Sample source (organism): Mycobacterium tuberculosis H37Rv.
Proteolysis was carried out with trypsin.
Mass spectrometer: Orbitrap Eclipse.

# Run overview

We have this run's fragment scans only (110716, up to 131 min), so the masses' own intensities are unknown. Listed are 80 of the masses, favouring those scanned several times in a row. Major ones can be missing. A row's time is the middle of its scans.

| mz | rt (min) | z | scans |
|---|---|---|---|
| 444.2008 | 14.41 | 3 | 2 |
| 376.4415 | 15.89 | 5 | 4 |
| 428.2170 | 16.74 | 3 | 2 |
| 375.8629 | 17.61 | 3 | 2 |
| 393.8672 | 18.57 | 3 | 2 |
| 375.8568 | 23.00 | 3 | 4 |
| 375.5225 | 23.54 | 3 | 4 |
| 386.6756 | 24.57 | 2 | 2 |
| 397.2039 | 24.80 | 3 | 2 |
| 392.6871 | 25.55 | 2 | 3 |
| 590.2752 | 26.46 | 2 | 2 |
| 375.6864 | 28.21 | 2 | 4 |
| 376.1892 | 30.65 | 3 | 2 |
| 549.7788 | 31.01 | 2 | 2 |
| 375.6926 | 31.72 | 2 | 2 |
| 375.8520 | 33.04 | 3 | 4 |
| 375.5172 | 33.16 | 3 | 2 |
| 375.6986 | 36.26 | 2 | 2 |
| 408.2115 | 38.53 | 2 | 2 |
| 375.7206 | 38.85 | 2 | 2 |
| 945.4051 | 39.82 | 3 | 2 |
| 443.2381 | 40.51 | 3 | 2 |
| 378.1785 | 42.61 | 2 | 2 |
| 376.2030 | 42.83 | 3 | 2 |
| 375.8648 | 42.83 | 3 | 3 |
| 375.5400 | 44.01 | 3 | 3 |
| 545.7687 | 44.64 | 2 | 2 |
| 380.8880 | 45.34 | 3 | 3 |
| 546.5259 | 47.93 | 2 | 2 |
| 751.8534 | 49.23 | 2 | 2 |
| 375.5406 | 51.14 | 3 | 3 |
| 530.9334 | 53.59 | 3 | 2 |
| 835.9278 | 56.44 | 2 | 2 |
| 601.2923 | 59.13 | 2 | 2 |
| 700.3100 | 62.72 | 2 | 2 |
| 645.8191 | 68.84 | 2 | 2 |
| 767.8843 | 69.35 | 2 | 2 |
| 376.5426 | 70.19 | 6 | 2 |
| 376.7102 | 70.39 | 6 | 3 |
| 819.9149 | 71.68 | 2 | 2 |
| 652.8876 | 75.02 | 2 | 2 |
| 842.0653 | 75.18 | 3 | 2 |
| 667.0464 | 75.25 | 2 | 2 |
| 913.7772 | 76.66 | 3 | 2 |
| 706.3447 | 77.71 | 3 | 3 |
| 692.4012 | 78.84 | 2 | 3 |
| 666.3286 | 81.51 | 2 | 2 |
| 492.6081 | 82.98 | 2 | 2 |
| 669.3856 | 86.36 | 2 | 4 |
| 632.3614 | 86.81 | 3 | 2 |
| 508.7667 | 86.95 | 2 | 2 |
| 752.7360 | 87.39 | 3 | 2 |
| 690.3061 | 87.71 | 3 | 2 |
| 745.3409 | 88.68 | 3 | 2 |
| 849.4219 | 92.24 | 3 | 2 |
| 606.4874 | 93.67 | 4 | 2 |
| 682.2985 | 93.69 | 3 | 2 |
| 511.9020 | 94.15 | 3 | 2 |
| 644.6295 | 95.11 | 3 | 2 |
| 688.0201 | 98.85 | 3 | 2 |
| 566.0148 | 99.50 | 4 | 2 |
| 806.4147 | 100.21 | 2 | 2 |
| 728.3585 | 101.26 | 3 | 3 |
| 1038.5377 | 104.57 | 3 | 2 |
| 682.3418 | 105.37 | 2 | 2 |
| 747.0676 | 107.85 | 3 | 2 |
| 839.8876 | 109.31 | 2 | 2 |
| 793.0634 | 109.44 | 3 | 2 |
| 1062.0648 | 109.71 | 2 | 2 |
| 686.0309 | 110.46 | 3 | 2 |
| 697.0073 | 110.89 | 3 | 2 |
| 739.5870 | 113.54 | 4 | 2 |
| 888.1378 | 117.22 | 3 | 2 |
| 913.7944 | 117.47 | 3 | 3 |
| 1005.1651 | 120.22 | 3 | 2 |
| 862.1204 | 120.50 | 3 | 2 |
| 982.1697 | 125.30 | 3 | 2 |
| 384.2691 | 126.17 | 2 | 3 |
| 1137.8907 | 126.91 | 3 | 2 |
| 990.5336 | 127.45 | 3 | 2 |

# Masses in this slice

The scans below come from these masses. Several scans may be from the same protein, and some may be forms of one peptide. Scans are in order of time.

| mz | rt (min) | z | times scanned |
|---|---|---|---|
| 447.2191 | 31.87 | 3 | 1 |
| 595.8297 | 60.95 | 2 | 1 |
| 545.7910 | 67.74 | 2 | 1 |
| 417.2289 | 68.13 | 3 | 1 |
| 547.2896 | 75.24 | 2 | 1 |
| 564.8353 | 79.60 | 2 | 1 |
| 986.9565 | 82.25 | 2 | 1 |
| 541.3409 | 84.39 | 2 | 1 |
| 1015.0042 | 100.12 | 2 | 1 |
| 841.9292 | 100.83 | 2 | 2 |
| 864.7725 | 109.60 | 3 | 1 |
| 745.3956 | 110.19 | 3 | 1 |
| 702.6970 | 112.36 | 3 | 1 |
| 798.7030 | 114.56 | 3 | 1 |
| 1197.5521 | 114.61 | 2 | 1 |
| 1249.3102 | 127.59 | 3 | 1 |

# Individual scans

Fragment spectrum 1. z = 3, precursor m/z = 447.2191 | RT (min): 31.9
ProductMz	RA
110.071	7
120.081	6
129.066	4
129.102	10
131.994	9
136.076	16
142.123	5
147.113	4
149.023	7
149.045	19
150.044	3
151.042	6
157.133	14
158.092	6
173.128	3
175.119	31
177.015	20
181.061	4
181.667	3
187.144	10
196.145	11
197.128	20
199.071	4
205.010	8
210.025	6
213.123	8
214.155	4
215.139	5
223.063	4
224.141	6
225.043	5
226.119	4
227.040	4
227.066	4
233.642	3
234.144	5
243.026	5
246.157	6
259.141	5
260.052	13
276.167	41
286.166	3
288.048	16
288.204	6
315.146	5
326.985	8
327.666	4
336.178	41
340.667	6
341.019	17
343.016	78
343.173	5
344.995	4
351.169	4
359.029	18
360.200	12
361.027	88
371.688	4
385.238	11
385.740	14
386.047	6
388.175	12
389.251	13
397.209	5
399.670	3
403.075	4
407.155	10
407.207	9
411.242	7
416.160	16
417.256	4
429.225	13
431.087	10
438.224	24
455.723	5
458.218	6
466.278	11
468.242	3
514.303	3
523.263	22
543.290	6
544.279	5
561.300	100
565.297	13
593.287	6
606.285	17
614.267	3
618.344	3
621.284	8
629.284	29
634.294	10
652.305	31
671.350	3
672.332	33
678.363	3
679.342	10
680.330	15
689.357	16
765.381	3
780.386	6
Annotation:
mz,ion
175.119,y1
606.285,y6
458.218,b4
621.284,b5
158.092,y1-NH3
343.173,y3-H2O
593.287,a5
136.076,immonium Y
Call: RPGM[+15.9949]YIGSTGER
Confidence in the match: 90%
Source protein: DNA gyrase subunit B (gyrB, P9WG45)

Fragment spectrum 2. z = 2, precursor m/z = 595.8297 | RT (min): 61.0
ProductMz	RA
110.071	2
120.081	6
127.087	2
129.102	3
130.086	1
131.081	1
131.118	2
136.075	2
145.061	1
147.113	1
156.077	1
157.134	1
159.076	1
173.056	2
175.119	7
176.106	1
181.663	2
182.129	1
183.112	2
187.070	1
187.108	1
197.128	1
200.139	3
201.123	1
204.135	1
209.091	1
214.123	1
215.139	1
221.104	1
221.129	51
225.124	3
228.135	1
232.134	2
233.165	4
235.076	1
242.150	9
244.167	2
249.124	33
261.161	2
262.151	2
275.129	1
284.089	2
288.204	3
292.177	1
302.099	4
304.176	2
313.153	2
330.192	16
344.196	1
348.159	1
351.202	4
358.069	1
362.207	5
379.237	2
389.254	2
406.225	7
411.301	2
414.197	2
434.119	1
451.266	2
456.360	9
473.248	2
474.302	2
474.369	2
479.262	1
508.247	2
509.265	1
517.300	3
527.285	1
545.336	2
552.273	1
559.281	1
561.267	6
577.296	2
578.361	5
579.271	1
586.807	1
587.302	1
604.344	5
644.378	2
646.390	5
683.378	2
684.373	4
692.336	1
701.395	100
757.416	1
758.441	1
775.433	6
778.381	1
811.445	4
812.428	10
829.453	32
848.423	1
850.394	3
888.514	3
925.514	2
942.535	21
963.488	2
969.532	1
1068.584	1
Annotation:
mz,ion
175.119,y1
288.204,y2
389.254,y3
604.344,y5
701.395,y6
351.202,y6++
829.453,y7
942.535,y8
249.124,b2
362.207,b3
683.378,y6-H2O
684.373,y6-NH3
811.445,y7-H2O
812.428,y7-NH3
406.225,y7-H2O++
925.514,y8-NH3
344.196,b3-H2O
473.248,b4-NH3
221.129,a2
197.128,int. TI-H2O
215.139,int. TI
233.165,int. FI-CO
242.150,int. IQ
261.161,int. FI
313.153,int. QPS
414.197,int. PSQT
527.285,int. PSQTI
120.081,immonium F
Call: TFIQPSQTIR
Confidence in the match: 99%
Source protein: Amidophosphoribosyltransferase (purF, P9WHQ7)

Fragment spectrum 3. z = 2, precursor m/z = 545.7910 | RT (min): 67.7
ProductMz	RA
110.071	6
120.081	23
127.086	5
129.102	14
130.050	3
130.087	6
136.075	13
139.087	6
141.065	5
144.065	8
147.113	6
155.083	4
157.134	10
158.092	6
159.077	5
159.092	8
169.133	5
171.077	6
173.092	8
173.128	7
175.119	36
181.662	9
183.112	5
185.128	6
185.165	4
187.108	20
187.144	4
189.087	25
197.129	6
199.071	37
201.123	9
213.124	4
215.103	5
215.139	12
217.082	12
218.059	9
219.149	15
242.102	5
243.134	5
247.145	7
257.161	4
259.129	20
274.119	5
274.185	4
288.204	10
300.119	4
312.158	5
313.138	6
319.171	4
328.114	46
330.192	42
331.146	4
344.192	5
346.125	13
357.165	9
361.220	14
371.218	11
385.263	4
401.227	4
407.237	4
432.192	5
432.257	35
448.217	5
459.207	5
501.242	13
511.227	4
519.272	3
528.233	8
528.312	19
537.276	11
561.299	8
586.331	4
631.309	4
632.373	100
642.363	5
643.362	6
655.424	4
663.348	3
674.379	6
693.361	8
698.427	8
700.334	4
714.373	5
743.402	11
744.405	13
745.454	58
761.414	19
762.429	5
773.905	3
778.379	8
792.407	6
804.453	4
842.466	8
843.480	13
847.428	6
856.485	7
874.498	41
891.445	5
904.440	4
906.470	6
Annotation:
mz,ion
175.119,y1
274.185,y2
361.220,y3
432.257,y4
632.373,y6
745.454,y7
874.498,y8
217.082,b2
346.125,b3
459.207,b4
158.092,y1-NH3
257.161,y2-NH3
344.192,y3-NH3
528.312,y5-NH3
856.485,y8-H2O
199.071,b2-H2O
328.114,b3-H2O
528.233,b5-H2O
189.087,a2
537.276,precursor-NH3++
141.065,int. AS-H2O
157.134,int. LA-CO
159.077,int. AS
173.128,int. LS-CO
183.112,int. LS-H2O
185.128,int. LA
187.108,int. SV
201.123,int. LS
215.139,int. EL-CO
243.134,int. EL
Call: DTELSLASVR
Confidence in the match: 99%
Source protein: Possible oxidoreductase (Rv0139, P96816)

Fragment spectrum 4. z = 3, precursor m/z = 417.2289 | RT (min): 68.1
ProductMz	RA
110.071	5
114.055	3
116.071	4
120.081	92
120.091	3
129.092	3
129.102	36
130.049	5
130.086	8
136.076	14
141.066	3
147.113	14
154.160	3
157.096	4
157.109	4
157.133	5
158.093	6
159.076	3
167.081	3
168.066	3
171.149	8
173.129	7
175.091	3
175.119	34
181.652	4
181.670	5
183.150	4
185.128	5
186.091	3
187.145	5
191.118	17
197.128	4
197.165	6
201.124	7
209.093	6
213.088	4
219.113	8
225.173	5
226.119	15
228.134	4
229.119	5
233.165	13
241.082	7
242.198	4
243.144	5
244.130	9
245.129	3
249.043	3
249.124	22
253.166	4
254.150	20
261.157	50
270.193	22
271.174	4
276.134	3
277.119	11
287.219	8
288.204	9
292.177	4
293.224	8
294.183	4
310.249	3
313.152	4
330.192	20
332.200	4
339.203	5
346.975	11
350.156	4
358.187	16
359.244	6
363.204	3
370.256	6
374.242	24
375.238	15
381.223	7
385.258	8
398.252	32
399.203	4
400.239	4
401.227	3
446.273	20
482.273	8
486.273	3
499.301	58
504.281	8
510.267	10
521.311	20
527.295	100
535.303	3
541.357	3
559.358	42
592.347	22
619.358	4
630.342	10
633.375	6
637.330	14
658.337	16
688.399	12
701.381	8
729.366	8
Annotation:
mz,ion
147.113,y1
261.157,y2
374.242,y3
521.311,y4
592.347,y5
270.193,b2
398.252,b3
527.295,b4
658.337,b5
729.366,b6
129.102,y1-H2O
130.086,y1-NH3
243.144,y2-H2O
244.130,y2-NH3
504.281,y4-NH3
253.166,b2-NH3
381.223,b3-NH3
191.118,b3-NH3++
510.267,b4-NH3
242.198,a2
370.256,a3
499.301,a4
630.342,a5
701.381,a6
219.113,int. AF
228.134,int. LN
332.200,int. AFL
350.156,int. MAF
120.081,immonium F
Call: RLQEMAFLNK
Confidence in the match: 99%
Source protein: DNA gyrase subunit B (gyrB, P9WG45)

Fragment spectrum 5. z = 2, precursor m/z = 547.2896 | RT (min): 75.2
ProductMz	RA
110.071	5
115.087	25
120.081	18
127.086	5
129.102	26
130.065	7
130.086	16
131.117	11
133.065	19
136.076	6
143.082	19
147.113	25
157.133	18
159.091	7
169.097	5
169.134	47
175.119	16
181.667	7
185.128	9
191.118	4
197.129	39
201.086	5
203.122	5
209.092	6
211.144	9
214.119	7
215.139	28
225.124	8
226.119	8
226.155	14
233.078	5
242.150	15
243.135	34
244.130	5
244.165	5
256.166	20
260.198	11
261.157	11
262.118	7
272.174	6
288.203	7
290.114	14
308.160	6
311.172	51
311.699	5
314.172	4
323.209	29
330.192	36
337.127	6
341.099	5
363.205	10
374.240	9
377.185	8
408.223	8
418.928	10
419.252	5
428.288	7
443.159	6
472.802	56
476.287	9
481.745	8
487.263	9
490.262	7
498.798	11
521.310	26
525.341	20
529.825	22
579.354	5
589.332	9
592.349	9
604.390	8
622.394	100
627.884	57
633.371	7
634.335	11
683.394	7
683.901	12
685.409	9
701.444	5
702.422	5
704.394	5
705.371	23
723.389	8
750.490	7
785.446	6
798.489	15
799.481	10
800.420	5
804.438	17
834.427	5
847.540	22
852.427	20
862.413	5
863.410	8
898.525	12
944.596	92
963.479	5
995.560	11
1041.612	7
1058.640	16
Relative to scan 4, the neutral mass is about 156.10 Da lighter. Recurring here: that scan's y1, y2, y3, y4 and y5. Moved by the same mass: that scan's b3 to 242.150 (b2 here).
Annotation:
mz,ion
147.113,y1
261.157,y2
374.240,y3
521.310,y4
592.349,y5
723.389,y6
852.427,y7
242.150,b2
129.102,y1-H2O
130.086,y1-NH3
244.130,y2-NH3
834.427,y7-H2O
481.745,y8-H2O++
225.124,b2-NH3
120.081,immonium F
Call: LQEMAFLNK
Confidence in the match: 90%
Source protein: DNA gyrase subunit B (gyrB, P9WG45)
Likely co-fragmented peptide: AALEPVNPPKPPPAIK (3+), giving b2 143.082, b3 256.166, y2 260.198, y4 428.288, y5 525.341, y6 622.394, y7 750.490, y8 847.540, y9 944.596, y10 1058.640

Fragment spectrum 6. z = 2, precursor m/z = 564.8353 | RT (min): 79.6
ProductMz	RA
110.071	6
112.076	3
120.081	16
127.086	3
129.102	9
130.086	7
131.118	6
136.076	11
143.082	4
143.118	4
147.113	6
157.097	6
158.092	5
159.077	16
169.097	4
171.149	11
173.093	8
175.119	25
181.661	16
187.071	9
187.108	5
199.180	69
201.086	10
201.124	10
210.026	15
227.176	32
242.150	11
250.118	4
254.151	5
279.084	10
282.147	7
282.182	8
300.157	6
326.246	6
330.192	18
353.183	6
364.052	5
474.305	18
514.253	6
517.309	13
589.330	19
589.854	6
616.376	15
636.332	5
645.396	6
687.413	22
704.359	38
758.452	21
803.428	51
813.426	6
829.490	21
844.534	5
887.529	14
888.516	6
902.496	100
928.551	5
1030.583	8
Annotation:
mz,ion
175.119,y1
474.305,y4
589.330,y5
704.359,y6
803.428,y7
902.496,y8
227.176,b2
326.246,b3
158.092,y1-NH3
199.180,a2
201.124,int. SI
Call: LIVVDDSIVR
Confidence in the match: 99%
Source protein: Amidophosphoribosyltransferase (purF, P9WHQ7)

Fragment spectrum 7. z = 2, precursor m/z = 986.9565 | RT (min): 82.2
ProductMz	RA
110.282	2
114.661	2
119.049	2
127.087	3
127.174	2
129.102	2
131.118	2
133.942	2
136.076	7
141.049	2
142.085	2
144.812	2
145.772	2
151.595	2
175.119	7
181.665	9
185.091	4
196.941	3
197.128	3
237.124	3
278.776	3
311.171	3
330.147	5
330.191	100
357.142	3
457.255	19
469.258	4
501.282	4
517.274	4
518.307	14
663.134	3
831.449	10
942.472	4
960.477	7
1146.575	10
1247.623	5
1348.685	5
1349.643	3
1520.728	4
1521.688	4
Annotation:
mz,ion
175.119,y1
518.307,y4
831.449,y7
960.477,y8
1146.575,y9
1247.623,y10
1348.685,y11
1520.728,y13
501.282,y4-NH3
942.472,y8-H2O
136.076,immonium Y
Call: YSTTGDTTWENAQPVFR
Confidence in the match: 99%
Source protein: Amidophosphoribosyltransferase (purF, P9WHQ7)

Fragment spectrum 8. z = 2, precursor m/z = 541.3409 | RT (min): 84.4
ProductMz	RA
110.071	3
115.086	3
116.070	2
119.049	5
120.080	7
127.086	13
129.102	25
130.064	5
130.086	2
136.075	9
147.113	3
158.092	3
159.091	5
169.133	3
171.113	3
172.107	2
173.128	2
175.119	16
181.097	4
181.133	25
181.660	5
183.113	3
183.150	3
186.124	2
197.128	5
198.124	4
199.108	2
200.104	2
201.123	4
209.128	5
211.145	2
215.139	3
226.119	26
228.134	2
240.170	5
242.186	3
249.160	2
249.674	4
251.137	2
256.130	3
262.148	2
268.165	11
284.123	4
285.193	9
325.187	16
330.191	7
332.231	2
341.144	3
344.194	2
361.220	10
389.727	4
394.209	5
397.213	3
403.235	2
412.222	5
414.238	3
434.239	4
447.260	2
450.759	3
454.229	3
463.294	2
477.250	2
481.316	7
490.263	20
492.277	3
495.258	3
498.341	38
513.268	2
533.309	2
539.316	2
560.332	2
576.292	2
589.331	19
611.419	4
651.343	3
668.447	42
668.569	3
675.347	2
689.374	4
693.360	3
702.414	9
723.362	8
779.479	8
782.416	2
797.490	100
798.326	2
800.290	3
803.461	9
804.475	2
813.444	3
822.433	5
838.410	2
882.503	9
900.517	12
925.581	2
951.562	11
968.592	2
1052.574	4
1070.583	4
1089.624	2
Annotation: nothing assigned
Call: unknown

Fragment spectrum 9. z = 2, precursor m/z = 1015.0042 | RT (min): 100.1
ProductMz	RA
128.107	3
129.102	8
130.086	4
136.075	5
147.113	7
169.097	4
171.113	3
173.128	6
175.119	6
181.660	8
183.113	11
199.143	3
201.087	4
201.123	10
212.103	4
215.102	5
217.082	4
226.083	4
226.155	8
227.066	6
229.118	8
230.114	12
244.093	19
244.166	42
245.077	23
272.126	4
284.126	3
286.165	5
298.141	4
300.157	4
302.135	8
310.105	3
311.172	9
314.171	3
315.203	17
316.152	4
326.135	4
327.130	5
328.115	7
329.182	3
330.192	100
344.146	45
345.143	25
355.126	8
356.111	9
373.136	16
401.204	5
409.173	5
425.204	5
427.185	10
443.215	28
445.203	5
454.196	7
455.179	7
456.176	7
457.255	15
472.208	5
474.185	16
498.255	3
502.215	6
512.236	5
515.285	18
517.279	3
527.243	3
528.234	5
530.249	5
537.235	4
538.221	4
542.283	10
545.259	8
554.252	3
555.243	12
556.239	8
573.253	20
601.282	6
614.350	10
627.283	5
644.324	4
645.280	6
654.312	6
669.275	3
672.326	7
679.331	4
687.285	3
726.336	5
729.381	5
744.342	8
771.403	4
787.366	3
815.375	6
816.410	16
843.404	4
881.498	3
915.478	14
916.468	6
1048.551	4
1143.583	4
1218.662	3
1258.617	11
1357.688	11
Annotation:
mz,ion
147.113,y1
244.166,y2
315.203,y3
515.285,y5
614.350,y6
729.381,y7
816.410,y8
915.478,y9
1143.583,y11
1258.617,y12
1357.688,y13
201.123,b2
329.182,b3
573.253,b5
672.326,b6
129.102,y1-H2O
130.086,y1-NH3
226.155,y2-H2O
498.255,y5-NH3
183.113,b2-H2O
311.172,b3-H2O
427.185,b4-NH3
555.243,b5-H2O
654.312,b6-H2O
173.128,a2
545.259,a5
644.324,a6
272.126,int. AEA
284.126,int. VSD-H2O
298.141,int. EAP
300.157,int. VAE
302.135,int. VSD
314.171,int. VVD
326.135,int. DEV-H2O
327.130,int. TQD-H2O
344.146,int. DEV
345.143,int. TQD
355.126,int. QDE-H2O
373.136,int. QDE
401.204,int. VVSD
443.215,int. DEVV
474.185,int. TQDE
Call: VTQDEVVDEVVSDVAEAPK
Confidence in the match: 99%
Source protein: DNA gyrase subunit B (gyrB, P9WG45)

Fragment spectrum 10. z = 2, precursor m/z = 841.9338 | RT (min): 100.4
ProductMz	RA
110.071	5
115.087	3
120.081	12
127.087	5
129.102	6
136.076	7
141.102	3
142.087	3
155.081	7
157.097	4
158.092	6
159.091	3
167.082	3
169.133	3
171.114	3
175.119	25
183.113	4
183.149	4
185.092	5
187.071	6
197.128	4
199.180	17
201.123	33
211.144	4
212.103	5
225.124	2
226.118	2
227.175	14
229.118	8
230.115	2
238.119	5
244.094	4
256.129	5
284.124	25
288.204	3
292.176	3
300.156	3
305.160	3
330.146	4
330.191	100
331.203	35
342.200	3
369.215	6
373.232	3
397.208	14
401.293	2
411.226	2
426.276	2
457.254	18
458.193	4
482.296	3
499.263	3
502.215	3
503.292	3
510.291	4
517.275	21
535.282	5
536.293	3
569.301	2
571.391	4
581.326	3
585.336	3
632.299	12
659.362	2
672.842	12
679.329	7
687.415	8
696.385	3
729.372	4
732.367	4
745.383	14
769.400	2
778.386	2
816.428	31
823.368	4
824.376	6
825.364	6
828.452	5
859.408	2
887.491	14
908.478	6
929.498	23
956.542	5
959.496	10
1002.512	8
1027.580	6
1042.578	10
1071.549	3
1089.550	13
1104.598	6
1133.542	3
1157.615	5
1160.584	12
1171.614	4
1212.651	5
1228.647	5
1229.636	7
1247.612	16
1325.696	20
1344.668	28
Annotation:
mz,ion
175.119,y1
331.203,y3
517.275,y5
632.299,y6
745.383,y7
816.428,y8
929.498,y9
1042.578,y10
1171.614,y11
1228.647,y12
1325.696,y13
229.118,b2
158.092,y1-NH3
499.263,y5-H2O
201.123,a2
244.094,int. ADG
284.124,int. EPG
300.156,int. GEL
397.208,int. IEPG
510.291,int. PGELL
581.326,int. PGELLA
Call: DIEPGELLAIDADGVR
Confidence in the match: 99%
Source protein: Amidophosphoribosyltransferase (purF, P9WHQ7)
Likely co-fragmented peptide: LLLPSASDAESALLQR (2+), giving b2 227.175, y6 687.415, y8 887.491, y9 1002.512, y10 1089.550, y11 1160.584, y12 1247.612, y13 1344.668

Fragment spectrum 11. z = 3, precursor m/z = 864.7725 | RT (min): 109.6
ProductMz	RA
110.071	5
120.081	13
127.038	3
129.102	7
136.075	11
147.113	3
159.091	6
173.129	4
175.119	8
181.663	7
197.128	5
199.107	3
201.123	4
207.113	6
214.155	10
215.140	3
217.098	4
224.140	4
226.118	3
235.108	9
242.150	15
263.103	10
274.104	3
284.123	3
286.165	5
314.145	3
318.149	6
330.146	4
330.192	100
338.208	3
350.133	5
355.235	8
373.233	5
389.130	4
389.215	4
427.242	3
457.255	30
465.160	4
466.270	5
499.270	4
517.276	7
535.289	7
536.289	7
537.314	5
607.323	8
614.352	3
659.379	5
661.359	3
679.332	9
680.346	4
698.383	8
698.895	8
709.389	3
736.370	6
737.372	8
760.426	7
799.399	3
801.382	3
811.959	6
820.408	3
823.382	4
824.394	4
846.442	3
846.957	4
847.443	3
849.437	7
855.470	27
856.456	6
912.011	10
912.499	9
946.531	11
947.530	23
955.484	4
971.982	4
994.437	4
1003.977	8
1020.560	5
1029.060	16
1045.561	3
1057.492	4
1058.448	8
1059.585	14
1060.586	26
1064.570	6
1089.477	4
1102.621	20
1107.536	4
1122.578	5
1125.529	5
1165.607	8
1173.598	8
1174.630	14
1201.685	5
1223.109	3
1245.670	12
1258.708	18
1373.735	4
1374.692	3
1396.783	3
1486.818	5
Annotation:
mz,ion
175.119,y1
661.359,y6
760.426,y7
946.531,y9
1102.621,y11
1201.685,y12
1258.708,y13
698.383,y14++
811.959,y17++
855.470,y18++
912.011,y19++
947.530,y20++
1029.060,y21++
1064.570,y22++
1165.607,y24++
1223.109,y25++
263.103,b2
350.133,b3
465.160,b4
846.957,y18-NH3++
1020.560,y21-NH3++
235.108,a2
274.104,int. SDA
389.130,int. DSDA
110.071,immonium H
120.081,immonium F
136.075,immonium Y
Call: FDSDAYAISGGLHGVGVSVVNALSTR
Confidence in the match: 99%
Source protein: DNA gyrase subunit B (gyrB, P9WG45)

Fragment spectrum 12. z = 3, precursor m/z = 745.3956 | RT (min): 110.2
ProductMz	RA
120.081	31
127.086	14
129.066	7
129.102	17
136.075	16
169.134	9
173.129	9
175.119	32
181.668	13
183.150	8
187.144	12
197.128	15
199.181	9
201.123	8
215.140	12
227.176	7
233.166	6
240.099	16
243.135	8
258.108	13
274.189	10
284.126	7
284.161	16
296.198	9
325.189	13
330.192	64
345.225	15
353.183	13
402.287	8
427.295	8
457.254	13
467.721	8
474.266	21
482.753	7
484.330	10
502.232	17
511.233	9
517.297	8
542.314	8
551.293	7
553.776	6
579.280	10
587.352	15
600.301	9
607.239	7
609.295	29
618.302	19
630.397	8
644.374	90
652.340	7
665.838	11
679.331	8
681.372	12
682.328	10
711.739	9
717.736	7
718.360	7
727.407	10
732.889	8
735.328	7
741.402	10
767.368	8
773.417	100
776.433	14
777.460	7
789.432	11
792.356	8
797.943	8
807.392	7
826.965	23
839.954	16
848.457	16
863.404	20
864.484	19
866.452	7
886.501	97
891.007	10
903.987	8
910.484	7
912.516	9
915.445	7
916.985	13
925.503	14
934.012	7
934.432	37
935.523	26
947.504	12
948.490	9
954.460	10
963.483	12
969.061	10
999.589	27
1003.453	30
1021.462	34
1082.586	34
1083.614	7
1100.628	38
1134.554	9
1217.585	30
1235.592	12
Annotation:
mz,ion
175.119,y1
274.189,y2
345.225,y3
474.266,y4
587.352,y5
644.374,y6
773.417,y7
886.501,y8
999.589,y9
1100.628,y10
735.328,b6
792.356,b7
863.404,b8
934.432,b9
467.721,b9++
1021.462,b10
511.233,b10++
1134.554,b11
1235.592,b12
618.302,b12++
1083.614,y10-NH3
542.314,y10-NH3++
1003.453,b10-H2O
502.232,b10-H2O++
1217.585,b12-H2O
609.295,b12-H2O++
665.838,b13-H2O++
129.066,int. GA
173.129,int. SI-CO
187.144,int. IT-CO
197.128,int. IT-H2O
199.181,int. IL-CO
201.123,int. SI
215.140,int. IT
227.176,int. IL
243.135,int. LE
136.075,immonium Y
Call: KAQDEYGAASITILEGLEAVR
Confidence in the match: 99%
Source protein: DNA gyrase subunit B (gyrB, P9WG45)

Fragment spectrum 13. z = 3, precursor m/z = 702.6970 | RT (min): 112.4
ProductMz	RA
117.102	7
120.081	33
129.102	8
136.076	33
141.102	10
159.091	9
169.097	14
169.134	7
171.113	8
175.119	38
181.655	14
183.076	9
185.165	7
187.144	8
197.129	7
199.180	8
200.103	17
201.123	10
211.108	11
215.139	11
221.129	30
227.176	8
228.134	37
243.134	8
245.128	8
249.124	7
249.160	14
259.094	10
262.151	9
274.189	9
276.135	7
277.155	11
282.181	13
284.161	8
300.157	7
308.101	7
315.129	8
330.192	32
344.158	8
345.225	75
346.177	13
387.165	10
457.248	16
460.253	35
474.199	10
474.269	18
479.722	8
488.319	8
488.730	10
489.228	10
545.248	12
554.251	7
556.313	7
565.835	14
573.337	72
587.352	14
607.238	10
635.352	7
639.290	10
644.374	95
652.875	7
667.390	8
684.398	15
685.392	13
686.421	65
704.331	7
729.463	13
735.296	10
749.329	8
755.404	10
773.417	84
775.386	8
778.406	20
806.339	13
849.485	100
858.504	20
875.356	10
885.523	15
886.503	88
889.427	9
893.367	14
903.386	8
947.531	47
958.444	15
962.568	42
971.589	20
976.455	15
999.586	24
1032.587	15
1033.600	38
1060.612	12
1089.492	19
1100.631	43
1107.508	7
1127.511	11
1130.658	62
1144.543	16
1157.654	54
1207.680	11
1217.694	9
Compared with scan 12, this peptide measures about 128.10 Da lighter. Shared peaks include that scan's y3, y4, y5, y6, y7, y8, y9 and y10. Moved by the same mass: that scan's b6 to 607.238 (b5 here), b8 to 735.296 (b7 here), b9 to 806.339 (b8 here), b10 to 893.367 (b9 here), b12 to 1107.508 (b11 here).
Annotation:
mz,ion
175.119,y1
274.189,y2
345.225,y3
474.269,y4
587.352,y5
644.374,y6
773.417,y7
886.503,y8
999.586,y9
1100.631,y10
200.103,b2
315.129,b3
607.238,b5
735.296,b7
806.339,b8
893.367,b9
1107.508,b11
755.404,y7-H2O
183.076,b2-NH3
875.356,b9-H2O
1089.492,b11-H2O
300.157,int. LEG
136.076,immonium Y
Call: AQDEYGAASITILEGLEAVR
Confidence in the match: 99%
Source protein: DNA gyrase subunit B (gyrB, P9WG45)
Likely co-fragmented peptide: VQFQSGGANSPALYLLDGLR (3+), giving b2 228.134, y4 460.253, y5 573.337, y6 686.421, y7 849.485, y8 962.568, b10 976.455, y9 1033.600, y10 1130.658, b12 1144.543, y11 1217.694

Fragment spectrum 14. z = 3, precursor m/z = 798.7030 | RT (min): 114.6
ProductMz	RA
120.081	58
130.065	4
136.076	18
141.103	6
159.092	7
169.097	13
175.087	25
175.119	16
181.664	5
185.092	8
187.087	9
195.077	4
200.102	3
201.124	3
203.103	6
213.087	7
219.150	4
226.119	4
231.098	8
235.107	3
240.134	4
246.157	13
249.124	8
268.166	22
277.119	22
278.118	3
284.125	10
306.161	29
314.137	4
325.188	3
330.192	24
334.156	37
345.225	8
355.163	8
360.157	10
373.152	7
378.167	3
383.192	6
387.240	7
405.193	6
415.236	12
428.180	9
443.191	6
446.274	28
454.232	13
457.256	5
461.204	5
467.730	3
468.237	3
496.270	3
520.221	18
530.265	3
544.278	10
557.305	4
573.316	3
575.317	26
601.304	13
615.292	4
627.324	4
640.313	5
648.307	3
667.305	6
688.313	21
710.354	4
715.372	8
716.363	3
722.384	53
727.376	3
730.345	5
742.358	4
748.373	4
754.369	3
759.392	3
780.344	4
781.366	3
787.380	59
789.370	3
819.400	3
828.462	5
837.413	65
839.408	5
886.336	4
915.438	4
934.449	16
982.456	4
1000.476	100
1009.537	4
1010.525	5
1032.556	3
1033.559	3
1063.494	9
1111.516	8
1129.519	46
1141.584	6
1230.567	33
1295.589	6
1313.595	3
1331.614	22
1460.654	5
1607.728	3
Annotation:
mz,ion
175.119,y1
246.157,y2
345.225,y3
446.274,y4
575.317,y5
722.384,y6
837.413,y7
1000.476,y8
1129.519,y9
1230.567,y10
1331.614,y11
1460.654,y12
1607.728,y13
334.156,b2
405.193,b3
520.221,b4
688.313,b6
787.380,b7
934.449,b8
1063.494,b9
557.305,y5-H2O
819.400,y7-H2O
982.456,y8-H2O
1111.516,y9-H2O
1313.595,y11-H2O
306.161,a2
141.103,int. PA-CO
169.097,int. PA
185.092,int. DP-CO
201.124,int. TV
203.103,int. TT
213.087,int. DP
231.098,int. ET
249.124,int. FE-CO
268.166,int. PAV
277.119,int. FE
284.125,int. ADP
355.163,int. ADPA
360.157,int. FET-H2O
373.152,int. WAD
378.167,int. FET
383.192,int. DPAV
415.236,int. PAVF
544.278,int. PAVFE
120.081,immonium F
136.076,immonium Y
159.092,immonium W
Call: FWADPAVFETTEYDFETVAR
Confidence in the match: 99%
Source protein: DNA gyrase subunit B (gyrB, P9WG45)

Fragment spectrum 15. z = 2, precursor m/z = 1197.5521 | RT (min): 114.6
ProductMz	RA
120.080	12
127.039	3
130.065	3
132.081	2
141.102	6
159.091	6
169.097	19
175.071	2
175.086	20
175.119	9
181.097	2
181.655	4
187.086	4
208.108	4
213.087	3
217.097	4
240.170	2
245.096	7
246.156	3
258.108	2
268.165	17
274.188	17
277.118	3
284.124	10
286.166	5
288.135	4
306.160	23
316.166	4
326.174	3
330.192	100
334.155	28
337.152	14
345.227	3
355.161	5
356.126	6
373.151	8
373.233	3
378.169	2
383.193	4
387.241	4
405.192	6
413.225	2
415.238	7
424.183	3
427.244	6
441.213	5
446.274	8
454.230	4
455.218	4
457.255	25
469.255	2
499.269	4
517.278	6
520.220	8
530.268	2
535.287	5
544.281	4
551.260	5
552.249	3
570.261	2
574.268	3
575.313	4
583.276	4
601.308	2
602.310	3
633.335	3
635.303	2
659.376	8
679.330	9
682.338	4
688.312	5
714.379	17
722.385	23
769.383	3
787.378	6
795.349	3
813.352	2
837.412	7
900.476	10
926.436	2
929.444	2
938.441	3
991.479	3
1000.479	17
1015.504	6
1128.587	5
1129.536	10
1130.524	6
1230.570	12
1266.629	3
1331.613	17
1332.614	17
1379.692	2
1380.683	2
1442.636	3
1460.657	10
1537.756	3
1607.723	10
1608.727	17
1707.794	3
The same neutral mass as scan 14, in a different charge state and at about the same time. Shared peaks include that scan's y5, y6, y7, y8, y10, y11, y12 and y13.
Annotation:
mz,ion
175.119,y1
246.156,y2
345.227,y3
446.274,y4
575.313,y5
722.385,y6
837.412,y7
1000.479,y8
1230.570,y10
1331.613,y11
1460.657,y12
1607.723,y13
334.155,b2
405.192,b3
520.220,b4
688.312,b6
787.378,b7
1442.636,y12-H2O
306.160,a2
268.165,int. PAV
284.124,int. ADP
355.161,int. ADPA
373.151,int. WAD
378.169,int. FET
383.193,int. DPAV
415.238,int. PAVF
544.281,int. PAVFE
120.080,immonium F
159.091,immonium W
1332.614,y11 M+1
1608.727,y13 M+1
Call: FWADPAVFETTEYDFETVAR
Confidence in the match: 99%
Source protein: DNA gyrase subunit B (gyrB, P9WG45)
Likely co-fragmented peptide: QPQSQPM[+15.9949]PVEEQVVSIFLGTGGHLDSVPVEDVR (3+), giving y2 274.188, b4 441.213, y6 714.379, b7 813.352, y8 900.476, y9 1015.504, y10 1128.587, y13 1379.692, y15 1537.756

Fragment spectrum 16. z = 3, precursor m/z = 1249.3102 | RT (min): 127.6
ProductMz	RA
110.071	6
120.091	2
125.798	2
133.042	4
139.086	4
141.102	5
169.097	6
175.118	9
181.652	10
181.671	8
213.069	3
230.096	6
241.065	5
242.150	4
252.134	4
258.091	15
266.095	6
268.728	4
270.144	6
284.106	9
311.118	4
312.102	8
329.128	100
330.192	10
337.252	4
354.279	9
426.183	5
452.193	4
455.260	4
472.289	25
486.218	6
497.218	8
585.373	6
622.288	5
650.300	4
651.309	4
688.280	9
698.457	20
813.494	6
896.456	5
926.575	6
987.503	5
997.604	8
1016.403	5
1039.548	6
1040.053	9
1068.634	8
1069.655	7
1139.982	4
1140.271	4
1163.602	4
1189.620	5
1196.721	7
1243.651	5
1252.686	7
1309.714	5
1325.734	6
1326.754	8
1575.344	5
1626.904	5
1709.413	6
Annotation:
mz,ion
175.118,y1
472.289,y4
585.373,y5
698.457,y6
813.494,y7
926.575,y8
997.604,y9
1068.634,y10
1325.734,y12
1626.904,y15
1039.548,y20++
258.091,b2
329.128,b3
426.183,b4
497.218,b5
1016.403,b10
455.260,y4-NH3
1243.651,y25-NH3++
311.118,b3-H2O
133.042,a1
230.096,a2
141.102,int. PA-CO
169.097,int. PA
242.150,int. LGA
252.134,int. PAT-H2O
270.144,int. PAT
486.218,int. PATTD
110.071,immonium H
1040.053,y20++ M+1
Call: C[+57.0215]PAPATTDSDILGALLAHGAADSTLEQAALDLLPTVR at M+1
Confidence in the match: 90%
Source protein: Amidophosphoribosyltransferase (purF, P9WHQ7)

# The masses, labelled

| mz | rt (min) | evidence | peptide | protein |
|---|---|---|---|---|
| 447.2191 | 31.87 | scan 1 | RPGM[+15.9949]YIGSTGER | gyrB |
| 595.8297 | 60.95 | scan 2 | TFIQPSQTIR | purF |
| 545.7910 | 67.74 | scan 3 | DTELSLASVR | Possible oxidoreductase (P96816) |
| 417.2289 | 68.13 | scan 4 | RLQEMAFLNK | gyrB |
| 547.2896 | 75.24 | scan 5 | LQEMAFLNK | gyrB |
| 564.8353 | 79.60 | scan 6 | LIVVDDSIVR | purF |
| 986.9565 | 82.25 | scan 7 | YSTTGDTTWENAQPVFR | purF |
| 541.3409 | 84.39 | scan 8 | unknown | - |
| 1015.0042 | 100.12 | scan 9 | VTQDEVVDEVVSDVAEAPK | gyrB |
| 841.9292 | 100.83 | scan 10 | DIEPGELLAIDADGVR | purF |
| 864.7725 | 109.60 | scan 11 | FDSDAYAISGGLHGVGVSVVNALSTR | gyrB |
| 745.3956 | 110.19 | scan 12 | KAQDEYGAASITILEGLEAVR | gyrB |
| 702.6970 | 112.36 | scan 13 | AQDEYGAASITILEGLEAVR | gyrB |
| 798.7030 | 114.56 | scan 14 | FWADPAVFETTEYDFETVAR | gyrB |
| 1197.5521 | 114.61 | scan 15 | FWADPAVFETTEYDFETVAR | gyrB |
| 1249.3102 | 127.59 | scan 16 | C[+57.0215]PAPATTDSDILGALLAHGAADSTLEQAALDLLPTVR at M+1 | purF |

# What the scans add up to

- Scans 1, 4, 5, 9, 11, 12, 13, 14 and 15: 8 peptides of DNA gyrase subunit B (gyrB, P9WG45). These scans cover residues 7-27, 29-40, 109-134, 173-202 and 213-231 of its 675 residues.
- Scans 2, 6, 7, 10 and 16: 5 peptides of Amidophosphoribosyltransferase (purF, P9WHQ7). These scans cover residues 108-124, 160-196, 249-264, 352-361 and 381-390 of its 527 residues.